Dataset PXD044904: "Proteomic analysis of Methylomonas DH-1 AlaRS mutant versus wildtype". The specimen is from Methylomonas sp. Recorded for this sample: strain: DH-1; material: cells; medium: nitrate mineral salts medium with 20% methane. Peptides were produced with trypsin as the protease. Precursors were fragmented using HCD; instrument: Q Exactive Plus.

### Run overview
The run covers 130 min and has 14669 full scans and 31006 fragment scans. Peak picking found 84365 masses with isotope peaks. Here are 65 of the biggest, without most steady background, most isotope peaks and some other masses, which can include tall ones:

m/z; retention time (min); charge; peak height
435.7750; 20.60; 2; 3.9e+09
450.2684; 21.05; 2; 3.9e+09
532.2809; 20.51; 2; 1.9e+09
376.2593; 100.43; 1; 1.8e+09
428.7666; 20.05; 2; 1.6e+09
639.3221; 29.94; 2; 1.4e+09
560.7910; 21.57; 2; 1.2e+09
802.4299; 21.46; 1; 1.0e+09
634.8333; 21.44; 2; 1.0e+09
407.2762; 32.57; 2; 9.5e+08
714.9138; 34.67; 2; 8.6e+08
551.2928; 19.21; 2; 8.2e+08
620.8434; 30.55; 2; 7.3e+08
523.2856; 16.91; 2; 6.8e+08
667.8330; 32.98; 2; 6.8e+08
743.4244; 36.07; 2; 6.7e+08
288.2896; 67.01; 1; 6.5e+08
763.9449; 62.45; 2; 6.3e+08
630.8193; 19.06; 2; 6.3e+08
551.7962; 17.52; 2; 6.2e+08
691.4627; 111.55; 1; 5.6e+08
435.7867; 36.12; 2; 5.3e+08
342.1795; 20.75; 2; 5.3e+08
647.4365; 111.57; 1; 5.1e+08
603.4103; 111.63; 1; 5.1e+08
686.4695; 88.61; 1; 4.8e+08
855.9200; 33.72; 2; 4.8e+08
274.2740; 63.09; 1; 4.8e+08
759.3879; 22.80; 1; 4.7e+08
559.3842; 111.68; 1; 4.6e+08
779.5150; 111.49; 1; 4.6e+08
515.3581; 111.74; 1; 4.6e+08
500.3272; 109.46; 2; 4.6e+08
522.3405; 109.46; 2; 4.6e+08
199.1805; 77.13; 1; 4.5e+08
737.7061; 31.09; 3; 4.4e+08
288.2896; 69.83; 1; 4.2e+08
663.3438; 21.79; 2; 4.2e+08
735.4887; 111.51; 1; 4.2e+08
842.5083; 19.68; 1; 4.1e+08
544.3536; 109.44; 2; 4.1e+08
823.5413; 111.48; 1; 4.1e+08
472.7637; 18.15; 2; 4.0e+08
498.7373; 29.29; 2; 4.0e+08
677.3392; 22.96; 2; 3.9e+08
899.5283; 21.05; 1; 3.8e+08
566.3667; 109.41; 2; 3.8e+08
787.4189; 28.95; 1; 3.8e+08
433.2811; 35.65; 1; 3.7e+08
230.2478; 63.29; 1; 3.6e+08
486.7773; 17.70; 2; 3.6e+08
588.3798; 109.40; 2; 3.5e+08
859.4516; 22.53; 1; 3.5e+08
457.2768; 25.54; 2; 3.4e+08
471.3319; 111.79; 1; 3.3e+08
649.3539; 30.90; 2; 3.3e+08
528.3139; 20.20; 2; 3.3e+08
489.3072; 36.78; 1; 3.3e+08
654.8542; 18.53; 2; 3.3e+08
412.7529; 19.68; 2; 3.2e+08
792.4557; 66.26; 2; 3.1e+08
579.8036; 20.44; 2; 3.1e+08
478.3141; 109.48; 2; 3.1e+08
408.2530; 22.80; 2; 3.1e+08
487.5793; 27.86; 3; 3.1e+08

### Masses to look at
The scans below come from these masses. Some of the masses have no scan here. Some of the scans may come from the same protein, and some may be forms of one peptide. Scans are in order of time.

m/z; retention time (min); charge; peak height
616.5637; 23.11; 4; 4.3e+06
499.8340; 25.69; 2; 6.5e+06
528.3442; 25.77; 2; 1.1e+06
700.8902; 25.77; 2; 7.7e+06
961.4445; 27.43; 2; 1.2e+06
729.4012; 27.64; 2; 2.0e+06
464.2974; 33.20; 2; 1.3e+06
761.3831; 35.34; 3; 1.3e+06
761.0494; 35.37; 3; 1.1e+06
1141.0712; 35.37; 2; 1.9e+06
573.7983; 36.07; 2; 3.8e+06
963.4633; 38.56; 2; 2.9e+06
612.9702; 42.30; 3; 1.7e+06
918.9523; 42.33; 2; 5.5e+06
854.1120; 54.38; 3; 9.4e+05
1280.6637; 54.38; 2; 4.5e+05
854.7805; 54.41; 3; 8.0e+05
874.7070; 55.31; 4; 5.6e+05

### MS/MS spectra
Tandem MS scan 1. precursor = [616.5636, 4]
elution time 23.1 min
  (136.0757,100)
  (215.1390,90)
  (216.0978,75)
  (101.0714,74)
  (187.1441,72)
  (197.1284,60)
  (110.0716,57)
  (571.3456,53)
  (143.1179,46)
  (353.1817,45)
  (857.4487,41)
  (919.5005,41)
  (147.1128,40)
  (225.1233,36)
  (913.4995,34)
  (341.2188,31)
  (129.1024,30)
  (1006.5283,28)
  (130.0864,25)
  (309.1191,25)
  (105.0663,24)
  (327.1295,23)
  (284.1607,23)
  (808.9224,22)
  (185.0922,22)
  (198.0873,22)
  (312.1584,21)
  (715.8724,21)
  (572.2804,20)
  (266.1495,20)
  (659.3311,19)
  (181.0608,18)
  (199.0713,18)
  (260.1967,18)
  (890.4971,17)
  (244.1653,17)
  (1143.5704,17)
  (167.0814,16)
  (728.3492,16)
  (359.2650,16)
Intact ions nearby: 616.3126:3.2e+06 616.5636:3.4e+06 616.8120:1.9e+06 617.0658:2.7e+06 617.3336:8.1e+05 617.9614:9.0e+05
Ion assignments:
imm. Q 101.0714
imm. H 110.0716
y1-H2O 129.1024
y1-NH3 130.0864
imm. Y 136.0757
y1 147.1128
int. PS-H2O 167.0814
int. PS 185.0922
int. QS-H2O 198.0873
a2 215.1390
int. QS 216.0978
b2-H2O 225.1233
y2 260.1967
int. PSV-H2O 266.1495
int. PSV 284.1607
b3-H2O 353.1817
y3 359.2650
y5 571.3456
y12(2+) 659.3311
y13(2+) 715.8724
y15(2+) 808.9224
y16(2+) 857.4487
y8 919.5005
y9 1006.5283
Possible peptides:
  ELQSQYPSVLSSHSPNHPDVIK selected as M+1 | confident, 99%
From: Lipopolysaccharide biosynthesis protein (A1356_22295, A0A177NEA4, Methylomonas koyamae)

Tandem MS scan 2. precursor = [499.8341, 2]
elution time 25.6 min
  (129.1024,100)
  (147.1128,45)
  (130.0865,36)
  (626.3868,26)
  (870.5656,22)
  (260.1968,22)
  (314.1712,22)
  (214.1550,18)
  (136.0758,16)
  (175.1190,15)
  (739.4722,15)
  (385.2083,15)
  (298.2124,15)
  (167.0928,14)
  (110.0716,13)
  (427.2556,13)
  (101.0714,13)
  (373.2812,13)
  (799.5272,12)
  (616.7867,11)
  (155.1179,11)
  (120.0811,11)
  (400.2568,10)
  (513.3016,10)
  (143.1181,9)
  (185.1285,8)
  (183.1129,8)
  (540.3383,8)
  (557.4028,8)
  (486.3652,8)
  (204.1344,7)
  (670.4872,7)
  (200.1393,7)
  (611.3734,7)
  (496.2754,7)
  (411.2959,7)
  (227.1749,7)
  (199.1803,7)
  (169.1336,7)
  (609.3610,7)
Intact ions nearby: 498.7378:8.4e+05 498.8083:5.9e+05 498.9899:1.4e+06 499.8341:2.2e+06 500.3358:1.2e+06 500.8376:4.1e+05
Ion assignments:
y1-H2O 129.1024
y1-NH3 130.0865
y1 147.1128
b2-NH3 183.1129
int. LA 185.1285
int. LL-CO 199.1803
b2 200.1393
int. LL 227.1749
y2 260.1968
int. LAL 298.2124
int. AEL 314.1712
y3 373.2812
int. AELA 385.2083
int. LALL 411.2959
int. ELAL 427.2556
y4 486.3652
b5-NH3 496.2754
b5 513.3016
y5 557.4028
b6-NH3 609.3610
b6 626.3868
y6 670.4872
b7 739.4722
y7 799.5272
y8 870.5656
Possible peptides:
  KAELALLLK | confident, 99%
From: Lipopolysaccharide biosynthesis protein (A1356_22295, A0A177NEA4, Methylomonas koyamae)

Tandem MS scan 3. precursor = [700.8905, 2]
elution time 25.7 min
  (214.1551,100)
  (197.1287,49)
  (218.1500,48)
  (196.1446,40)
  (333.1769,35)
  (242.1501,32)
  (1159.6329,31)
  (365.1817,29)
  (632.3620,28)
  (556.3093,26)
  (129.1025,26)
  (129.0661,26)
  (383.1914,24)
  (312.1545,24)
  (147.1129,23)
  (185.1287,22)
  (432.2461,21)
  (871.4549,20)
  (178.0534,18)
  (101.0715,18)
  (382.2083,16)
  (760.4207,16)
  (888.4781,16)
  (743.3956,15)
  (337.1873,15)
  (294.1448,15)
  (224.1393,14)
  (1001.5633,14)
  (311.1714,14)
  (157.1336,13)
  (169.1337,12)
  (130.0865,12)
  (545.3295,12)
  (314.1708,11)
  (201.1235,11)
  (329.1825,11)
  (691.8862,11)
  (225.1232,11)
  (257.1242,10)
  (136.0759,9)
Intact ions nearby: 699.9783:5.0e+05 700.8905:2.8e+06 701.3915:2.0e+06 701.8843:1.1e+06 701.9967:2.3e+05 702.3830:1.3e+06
Ion assignments:
a1 101.0715
y1-H2O 129.1025
y1-NH3 130.0865
y1 147.1129
int. AL-CO 157.1336
int. AL 185.1287
y2-NH3 201.1235
a2 214.1551
y2 218.1500
b2-H2O 224.1393
b2-NH3 225.1232
b2 242.1501
int. QQ 257.1242
b3-H2O 311.1714
b3-NH3 312.1545
b3 329.1825
y3 333.1769
b4-H2O 382.2083
b4-NH3 383.1914
y4 432.2461
y5 545.3295
y6 632.3620
p-H2O(2+) 691.8862
y7-NH3 743.3956
y7 760.4207
y8-NH3 871.4549
y8 888.4781
y9 1001.5633
y11 1159.6329
Possible peptides:
  QISALQQSLVDAK | confident, 99%
From: Lipopolysaccharide biosynthesis protein (A1356_22295, A0A177NEA4, Methylomonas koyamae)

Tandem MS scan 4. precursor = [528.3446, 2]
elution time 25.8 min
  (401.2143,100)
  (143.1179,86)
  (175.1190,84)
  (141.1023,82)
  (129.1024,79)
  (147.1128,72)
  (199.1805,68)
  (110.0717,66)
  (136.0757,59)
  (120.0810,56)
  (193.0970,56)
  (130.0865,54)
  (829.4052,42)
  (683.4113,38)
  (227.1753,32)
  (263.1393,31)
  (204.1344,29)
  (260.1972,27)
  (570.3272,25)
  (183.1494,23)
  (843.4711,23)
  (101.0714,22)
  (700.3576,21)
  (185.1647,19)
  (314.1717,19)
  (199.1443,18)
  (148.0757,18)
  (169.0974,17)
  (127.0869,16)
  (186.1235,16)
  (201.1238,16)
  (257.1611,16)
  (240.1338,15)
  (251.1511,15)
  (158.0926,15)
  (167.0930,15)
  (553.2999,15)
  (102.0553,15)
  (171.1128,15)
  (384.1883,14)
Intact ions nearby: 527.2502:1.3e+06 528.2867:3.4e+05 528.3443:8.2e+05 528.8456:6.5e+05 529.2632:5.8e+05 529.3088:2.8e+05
Compared with scan 2, the neutral mass is about 57.02 Da heavier. Recurring here: that scan's y1 and y2. Moved by the same mass: that scan's b2 to 257.1611, b5 to 570.3272, b6 to 683.4113.
Ion assignments:
imm. E 102.0553
y1-H2O 129.1024
y1-NH3 130.0865
y1 147.1128
b2-NH3 240.1338
b2 257.1611
y2 260.1972
b5-NH3 553.2999
b5 570.3272
b6 683.4113
Possible peptides:
  K(+57.02)AELALLLK | tentative, 60%
  (+57.02)-KAELALLLK | doubtful, 30%
From: Lipopolysaccharide biosynthesis protein (A1356_22295, A0A177NEA4, Methylomonas koyamae)

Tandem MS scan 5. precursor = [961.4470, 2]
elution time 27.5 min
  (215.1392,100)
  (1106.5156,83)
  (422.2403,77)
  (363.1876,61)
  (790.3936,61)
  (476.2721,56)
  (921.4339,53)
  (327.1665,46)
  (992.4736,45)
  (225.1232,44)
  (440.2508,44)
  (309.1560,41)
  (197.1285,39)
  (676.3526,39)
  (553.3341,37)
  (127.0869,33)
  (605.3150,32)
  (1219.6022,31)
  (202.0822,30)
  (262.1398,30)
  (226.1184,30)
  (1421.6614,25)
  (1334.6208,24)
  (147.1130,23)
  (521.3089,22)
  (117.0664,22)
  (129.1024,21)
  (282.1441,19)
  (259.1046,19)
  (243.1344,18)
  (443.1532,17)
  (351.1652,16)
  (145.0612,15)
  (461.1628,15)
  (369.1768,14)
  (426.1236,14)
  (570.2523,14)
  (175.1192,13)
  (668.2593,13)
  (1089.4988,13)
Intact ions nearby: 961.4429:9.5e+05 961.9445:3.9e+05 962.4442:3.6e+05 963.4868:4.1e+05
Ion assignments:
int. GS-CO 117.0664
y1-H2O 129.1024
int. GS 145.0612
y1 147.1130
int. SN 202.0822
a2 215.1392
b2-H2O 225.1232
b2 243.1344
int. GSN 259.1046
y2 262.1398
b3-H2O 282.1441
y3 363.1876
b4-H2O 369.1768
y4 476.2721
b6-H2O 570.2523
y5 605.3150
y6 676.3526
y7 790.3936
y8 921.4339
y9 992.4736
y10-NH3 1089.4988
y10 1106.5156
y11 1219.6022
y12 1334.6208
y13 1421.6614
Possible peptides:
  EIGSNSDINAMNAELTDK | confident, 99%
From: Lipopolysaccharide biosynthesis protein (A1356_22295, A0A177NEA4, Methylomonas koyamae)

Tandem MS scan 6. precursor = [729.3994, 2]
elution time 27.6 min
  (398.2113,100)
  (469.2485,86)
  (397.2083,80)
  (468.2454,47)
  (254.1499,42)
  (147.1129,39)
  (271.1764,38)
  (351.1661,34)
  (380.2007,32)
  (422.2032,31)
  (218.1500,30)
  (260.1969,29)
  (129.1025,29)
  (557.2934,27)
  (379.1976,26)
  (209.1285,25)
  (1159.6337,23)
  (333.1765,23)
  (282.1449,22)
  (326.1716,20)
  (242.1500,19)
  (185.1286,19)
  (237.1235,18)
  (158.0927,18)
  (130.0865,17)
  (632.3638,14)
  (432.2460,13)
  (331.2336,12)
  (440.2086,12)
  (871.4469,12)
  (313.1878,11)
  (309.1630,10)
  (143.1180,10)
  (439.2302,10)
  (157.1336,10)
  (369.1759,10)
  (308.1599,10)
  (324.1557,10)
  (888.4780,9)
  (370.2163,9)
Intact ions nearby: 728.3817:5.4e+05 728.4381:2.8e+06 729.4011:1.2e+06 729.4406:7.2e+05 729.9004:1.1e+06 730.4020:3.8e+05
Ion assignments:
y1-H2O 129.1025
y1-NH3 130.0865
y1 147.1129
a1 158.0927
y2 218.1500
a2 271.1764
b2-NH3 282.1449
int. ALQ 313.1878
y3 333.1765
b3-NH3 369.1759
y4 432.2460
b4-H2O 439.2302
y6 632.3638
y8-NH3 871.4469
y8 888.4780
y11 1159.6337
Possible peptides:
  (+57.02)-QISALQQSLVDAK | tentative, 45%
From: Lipopolysaccharide biosynthesis protein (A1356_22295, A0A177NEA4, Methylomonas koyamae), if the peptide is right

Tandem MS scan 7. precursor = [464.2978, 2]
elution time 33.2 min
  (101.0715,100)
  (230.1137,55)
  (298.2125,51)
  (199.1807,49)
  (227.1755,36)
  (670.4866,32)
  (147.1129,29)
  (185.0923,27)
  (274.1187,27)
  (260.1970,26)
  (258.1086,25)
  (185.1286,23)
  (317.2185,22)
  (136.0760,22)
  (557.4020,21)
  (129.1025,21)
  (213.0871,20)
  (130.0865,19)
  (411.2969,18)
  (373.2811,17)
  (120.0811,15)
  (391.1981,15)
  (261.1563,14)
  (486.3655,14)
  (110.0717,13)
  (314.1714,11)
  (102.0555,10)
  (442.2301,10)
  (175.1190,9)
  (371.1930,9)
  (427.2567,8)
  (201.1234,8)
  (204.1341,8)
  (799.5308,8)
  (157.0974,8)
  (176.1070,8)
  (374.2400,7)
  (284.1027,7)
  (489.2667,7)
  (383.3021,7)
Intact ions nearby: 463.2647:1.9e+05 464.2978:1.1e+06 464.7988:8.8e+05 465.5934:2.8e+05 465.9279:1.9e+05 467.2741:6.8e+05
Against scan 2, this peptide measures about 71.07 Da lighter. The peaks in common include that scan's y1, y2, y3, y4, y5, y6 and y7. Shifted by that mass: scan 2's b5 to 442.2301 (b4 here).
Ion assignments:
a1 101.0715
imm. E 102.0555
y1-H2O 129.1025
y1-NH3 130.0865
y1 147.1129
int. LA 185.1286
int. LL-CO 199.1807
int. LL 227.1755
a2 230.1137
b2 258.1086
y2 260.1970
int. LAL 298.2125
int. ELA 314.1714
b3 371.1930
y3 373.2811
int. LALL 411.2969
int. ELAL 427.2567
b4 442.2301
y4 486.3655
y5 557.4020
y6 670.4866
y7 799.5308
Possible peptides:
  (+57.02)-AELALLLK | fairly confident, 85%
From: Lipopolysaccharide biosynthesis protein (A1356_22295, A0A177NEA4, Methylomonas koyamae)

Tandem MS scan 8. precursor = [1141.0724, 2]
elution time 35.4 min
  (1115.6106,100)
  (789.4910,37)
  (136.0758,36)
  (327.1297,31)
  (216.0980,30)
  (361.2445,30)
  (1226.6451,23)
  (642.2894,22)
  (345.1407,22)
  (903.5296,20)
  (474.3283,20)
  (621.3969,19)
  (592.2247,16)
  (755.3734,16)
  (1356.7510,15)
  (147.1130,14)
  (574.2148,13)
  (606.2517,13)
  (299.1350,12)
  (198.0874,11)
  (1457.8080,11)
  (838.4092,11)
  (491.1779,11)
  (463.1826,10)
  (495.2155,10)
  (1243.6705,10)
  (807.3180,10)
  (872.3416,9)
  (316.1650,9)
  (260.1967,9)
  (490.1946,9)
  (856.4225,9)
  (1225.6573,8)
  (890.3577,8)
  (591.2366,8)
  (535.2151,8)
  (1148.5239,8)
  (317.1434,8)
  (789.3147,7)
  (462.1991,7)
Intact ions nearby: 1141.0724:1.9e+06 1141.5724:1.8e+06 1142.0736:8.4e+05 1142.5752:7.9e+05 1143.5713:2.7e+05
Ion assignments:
imm. Y 136.0758
y1 147.1130
b2-H2O 198.0874
b2 216.0980
y2 260.1967
int. PAF 316.1650
a3 317.1434
b3-H2O 327.1297
b3 345.1407
y3 361.2445
y4 474.3283
b4-H2O 490.1946
b4-NH3 491.1779
b5-H2O 591.2366
b5-NH3 592.2247
y5 621.3969
int. PDNPAF 642.2894
y7 789.4910
b7-NH3 807.3180
y8 903.5296
y10 1115.6106
b10-H2O 1148.5239
y11-H2O 1225.6573
y11-NH3 1226.6451
y11 1243.6705
y12 1356.7510
y13 1457.8080
Possible peptides:
  QSEYTNTTLQPDNPAFITLK | confident, 99%
From: Lipopolysaccharide biosynthesis protein (A1356_22295, A0A177NEA4, Methylomonas koyamae)

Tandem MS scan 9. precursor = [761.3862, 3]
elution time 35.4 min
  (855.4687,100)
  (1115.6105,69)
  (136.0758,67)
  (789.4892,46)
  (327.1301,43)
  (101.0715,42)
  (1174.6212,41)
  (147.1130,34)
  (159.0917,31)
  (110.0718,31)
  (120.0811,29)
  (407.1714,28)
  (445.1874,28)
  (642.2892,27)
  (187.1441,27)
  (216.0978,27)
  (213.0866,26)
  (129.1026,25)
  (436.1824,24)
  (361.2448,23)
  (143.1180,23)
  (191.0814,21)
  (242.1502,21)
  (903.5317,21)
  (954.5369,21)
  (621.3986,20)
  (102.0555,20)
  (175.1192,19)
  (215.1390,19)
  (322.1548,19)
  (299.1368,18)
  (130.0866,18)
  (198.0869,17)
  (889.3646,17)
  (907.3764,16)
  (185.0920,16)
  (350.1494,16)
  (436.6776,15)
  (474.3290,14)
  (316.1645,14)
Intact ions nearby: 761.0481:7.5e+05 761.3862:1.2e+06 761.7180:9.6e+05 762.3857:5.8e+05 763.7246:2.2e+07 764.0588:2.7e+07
Ion assignments:
a1 101.0715
imm. E 102.0555
imm. F 120.0811
y1-H2O 129.1026
y1-NH3 130.0866
imm. Y 136.0758
y1 147.1130
int. PD-CO 185.0920
int. TL-CO 187.1441
b2-H2O 198.0869
int. PD 213.0866
int. TL 215.1390
b2 216.0978
int. LQ 242.1502
int. PAF 316.1645
b3-H2O 327.1301
y3 361.2448
y4 474.3290
y5 621.3986
int. PDNPAF 642.2892
y7 789.4892
y8 903.5317
b8-H2O 907.3764
y10 1115.6105
Possible peptides:
  QSEYTNTTLQPDNPAFITLK selected as M+1 | fairly confident, 90%
From: Lipopolysaccharide biosynthesis protein (A1356_22295, A0A177NEA4, Methylomonas koyamae)

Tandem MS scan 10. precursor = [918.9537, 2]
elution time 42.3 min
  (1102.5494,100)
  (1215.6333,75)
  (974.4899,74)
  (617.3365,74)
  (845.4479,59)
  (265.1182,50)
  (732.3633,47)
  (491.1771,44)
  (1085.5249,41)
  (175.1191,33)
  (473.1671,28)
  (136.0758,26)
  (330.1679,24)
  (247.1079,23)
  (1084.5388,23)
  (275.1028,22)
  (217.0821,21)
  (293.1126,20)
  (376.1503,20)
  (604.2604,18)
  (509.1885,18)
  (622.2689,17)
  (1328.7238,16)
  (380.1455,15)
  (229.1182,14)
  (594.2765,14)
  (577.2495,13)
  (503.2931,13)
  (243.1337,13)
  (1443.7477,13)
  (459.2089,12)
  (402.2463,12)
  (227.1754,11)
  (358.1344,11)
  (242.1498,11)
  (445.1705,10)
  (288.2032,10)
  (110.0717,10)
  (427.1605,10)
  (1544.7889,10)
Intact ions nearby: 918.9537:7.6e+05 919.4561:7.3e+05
Ion assignments:
imm. Y 136.0758
y1 175.1191
int. TD 217.0821
int. LL 227.1754
int. DL 229.1182
int. LQ 242.1498
int. EL 243.1337
a2 265.1182
b2-H2O 275.1028
y2 288.2032
b2 293.1126
int. TDL 330.1679
b3-H2O 376.1503
int. YTD 380.1455
y3 402.2463
int. DNTN 445.1705
b4-H2O 491.1771
y4 503.2931
b4 509.1885
a5 594.2765
b5-H2O 604.2604
y5 617.3365
b5 622.2689
y6 732.3633
y7 845.4479
y8 974.4899
y9-H2O 1084.5388
y9-NH3 1085.5249
y9 1102.5494
y10 1215.6333
y11 1328.7238
y12 1443.7477
y13 1544.7889
Possible peptides:
  EYTDLLQELDNTNIR | confident, 99%
From: Lipopolysaccharide biosynthesis protein (A1356_22295, A0A177NEA4, Methylomonas koyamae)

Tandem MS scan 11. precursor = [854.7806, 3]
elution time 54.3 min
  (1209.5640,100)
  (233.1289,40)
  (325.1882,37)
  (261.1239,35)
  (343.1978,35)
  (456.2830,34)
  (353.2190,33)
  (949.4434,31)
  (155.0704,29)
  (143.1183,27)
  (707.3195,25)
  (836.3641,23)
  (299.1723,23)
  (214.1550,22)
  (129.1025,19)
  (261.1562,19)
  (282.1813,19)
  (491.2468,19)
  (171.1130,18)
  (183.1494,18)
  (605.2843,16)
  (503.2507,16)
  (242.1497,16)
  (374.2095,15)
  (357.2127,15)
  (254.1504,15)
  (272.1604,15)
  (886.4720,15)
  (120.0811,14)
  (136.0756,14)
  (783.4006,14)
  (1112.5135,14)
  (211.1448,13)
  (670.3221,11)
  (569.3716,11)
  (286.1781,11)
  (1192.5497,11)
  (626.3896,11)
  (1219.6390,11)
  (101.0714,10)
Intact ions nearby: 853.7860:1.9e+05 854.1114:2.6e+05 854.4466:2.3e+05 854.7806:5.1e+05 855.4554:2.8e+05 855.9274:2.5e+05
Ion assignments:
y1-H2O 129.1025
imm. Y 136.0756
a2 143.1183
b2 171.1130
int. PL-CO 183.1494
int. PL 211.1448
int. PY-CO 233.1289
b3-H2O 254.1504
int. PY 261.1239
y2 261.1562
b3 272.1604
int. PLA 282.1813
int. TAI 286.1781
b4-H2O 325.1882
b4 343.1978
int. PLAA 353.2190
int. IPY 374.2095
b5 456.2830
y4 491.2468
int. PYLE 503.2507
b6 569.3716
y10(2+) 605.2843
b7 626.3896
y6 707.3195
y7 836.3641
b9 886.4720
y8 949.4434
y9 1112.5135
y10 1209.5640
Possible peptides:
  AVTAILGMEPLAAIPYLESETENK selected as M+2 | confident, 99%
From: Lipopolysaccharide biosynthesis protein (A1356_22295, A0A177NEA4, Methylomonas koyamae)

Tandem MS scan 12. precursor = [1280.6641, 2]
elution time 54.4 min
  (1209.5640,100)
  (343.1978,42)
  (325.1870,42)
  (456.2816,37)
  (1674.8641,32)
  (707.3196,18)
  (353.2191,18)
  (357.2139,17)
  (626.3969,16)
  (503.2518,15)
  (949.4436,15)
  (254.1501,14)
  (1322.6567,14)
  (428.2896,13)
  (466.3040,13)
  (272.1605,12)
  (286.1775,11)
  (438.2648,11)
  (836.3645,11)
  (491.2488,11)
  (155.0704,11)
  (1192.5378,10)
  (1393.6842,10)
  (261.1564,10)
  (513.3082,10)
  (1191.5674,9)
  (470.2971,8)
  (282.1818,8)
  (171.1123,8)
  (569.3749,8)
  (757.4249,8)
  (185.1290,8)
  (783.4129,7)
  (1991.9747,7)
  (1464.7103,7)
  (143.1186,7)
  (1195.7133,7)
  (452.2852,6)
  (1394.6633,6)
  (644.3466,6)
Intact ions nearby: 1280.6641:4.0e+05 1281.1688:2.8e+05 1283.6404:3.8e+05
Ion assignments:
a2 143.1186
b2 171.1123
int. AI 185.1290
b3-H2O 254.1501
y2 261.1564
b3 272.1605
int. PLA 282.1818
int. TAI 286.1775
b4-H2O 325.1870
b4 343.1978
int. PLAA 353.2191
a5 428.2896
b5-H2O 438.2648
b5 456.2816
int. PLAAI 466.3040
y4 491.2488
int. PYLE 503.2518
b6 569.3749
b7 626.3969
y6 707.3196
b8 757.4249
y7 836.3645
y8 949.4436
y10-H2O 1191.5674
y10-NH3 1192.5378
y10 1209.5640
y11 1322.6567
y12 1393.6842
y13 1464.7103
y15 1674.8641
y18 1991.9747
Possible peptides:
  AVTAILGMEPLAAIPYLESETENK | confident, 99%
From: Lipopolysaccharide biosynthesis protein (A1356_22295, A0A177NEA4, Methylomonas koyamae)

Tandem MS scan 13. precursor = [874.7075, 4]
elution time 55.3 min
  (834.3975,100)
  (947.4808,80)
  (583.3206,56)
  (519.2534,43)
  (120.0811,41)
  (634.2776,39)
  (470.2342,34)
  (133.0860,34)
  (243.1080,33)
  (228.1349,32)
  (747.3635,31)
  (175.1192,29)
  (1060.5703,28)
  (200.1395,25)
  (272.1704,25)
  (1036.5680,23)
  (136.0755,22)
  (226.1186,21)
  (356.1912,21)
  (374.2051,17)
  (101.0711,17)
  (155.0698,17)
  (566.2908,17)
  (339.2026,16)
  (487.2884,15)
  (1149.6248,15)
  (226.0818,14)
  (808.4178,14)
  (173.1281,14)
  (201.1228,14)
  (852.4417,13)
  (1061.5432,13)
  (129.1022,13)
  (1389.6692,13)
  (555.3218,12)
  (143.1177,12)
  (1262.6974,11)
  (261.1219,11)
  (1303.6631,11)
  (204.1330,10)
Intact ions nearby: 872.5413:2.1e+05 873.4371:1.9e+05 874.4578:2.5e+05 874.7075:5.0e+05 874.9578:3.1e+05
Ion assignments:
imm. Q 101.0711
int. IS-CO 173.1281
y1 175.1192
a2 200.1395
int. IS 201.1228
int. PQ 226.1186
b2 228.1349
int. NQ 243.1080
int. QLP 339.2026
int. LNQ 356.1912
b4 470.2342
y4 519.2534
a5 555.3218
b5-NH3 566.2908
b5 583.3206
y5 634.2776
y6 747.3635
y7 834.3975
y8 947.4808
y9 1060.5703
Possible peptides:
  NLNQLPQISALNQQELTSLSNQLLSLDSQER selected as M+1 | leaning, 80%
  NLNQLPQISALNQQELTSLSN(+0.98)QLLSLDSQER | doubtful, 5%
From: Lipopolysaccharide biosynthesis protein (A1356_22295, A0A177NEA4, Methylomonas koyamae)

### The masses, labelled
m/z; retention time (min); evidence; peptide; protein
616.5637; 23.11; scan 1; ELQSQYPSVLSSHSPNHPDVIK selected as M+1; Lipopolysaccharide biosynthesis protein (A0A177NEA4)
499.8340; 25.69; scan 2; KAELALLLK; Lipopolysaccharide biosynthesis protein (A0A177NEA4)
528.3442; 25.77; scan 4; K(+57.02)AELALLLK (site uncertain); Lipopolysaccharide biosynthesis protein (A0A177NEA4)
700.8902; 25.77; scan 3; QISALQQSLVDAK; Lipopolysaccharide biosynthesis protein (A0A177NEA4)
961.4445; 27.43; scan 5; EIGSNSDINAMNAELTDK; Lipopolysaccharide biosynthesis protein (A0A177NEA4)
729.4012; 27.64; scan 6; (+57.02)-QISALQQSLVDAK (only a guess); Lipopolysaccharide biosynthesis protein (A0A177NEA4), if the peptide is right
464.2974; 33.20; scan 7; (+57.02)-AELALLLK; Lipopolysaccharide biosynthesis protein (A0A177NEA4)
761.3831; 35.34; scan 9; QSEYTNTTLQPDNPAFITLK selected as M+1; Lipopolysaccharide biosynthesis protein (A0A177NEA4)
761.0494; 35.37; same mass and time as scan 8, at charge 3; QSEYTNTTLQPDNPAFITLK; Lipopolysaccharide biosynthesis protein (A0A177NEA4)
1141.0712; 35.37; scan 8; QSEYTNTTLQPDNPAFITLK; Lipopolysaccharide biosynthesis protein (A0A177NEA4)
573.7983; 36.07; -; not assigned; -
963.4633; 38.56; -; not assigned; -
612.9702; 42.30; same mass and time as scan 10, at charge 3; EYTDLLQELDNTNIR; Lipopolysaccharide biosynthesis protein (A0A177NEA4)
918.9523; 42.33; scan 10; EYTDLLQELDNTNIR; Lipopolysaccharide biosynthesis protein (A0A177NEA4)
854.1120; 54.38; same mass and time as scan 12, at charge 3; AVTAILGMEPLAAIPYLESETENK; Lipopolysaccharide biosynthesis protein (A0A177NEA4)
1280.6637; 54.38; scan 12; AVTAILGMEPLAAIPYLESETENK; Lipopolysaccharide biosynthesis protein (A0A177NEA4)
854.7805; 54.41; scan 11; AVTAILGMEPLAAIPYLESETENK selected as M+2; Lipopolysaccharide biosynthesis protein (A0A177NEA4)
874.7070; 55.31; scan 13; NLNQLPQISALNQQELTSLSNQLLSLDSQER selected as M+1 (uncertain); Lipopolysaccharide biosynthesis protein (A0A177NEA4)

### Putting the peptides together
- Scans 1, 2, 3, 4, 5, 7, 8, 9, 10, 11, 12 and 13: 9 peptides of Lipopolysaccharide biosynthesis protein (A1356_22295, A0A177NEA4, Methylomonas koyamae). These scans cover residues 208-238, 277-298, 309-335, 350-382, 422-436 and 513-536 of its 581 residues. Scan 6 may belong here too.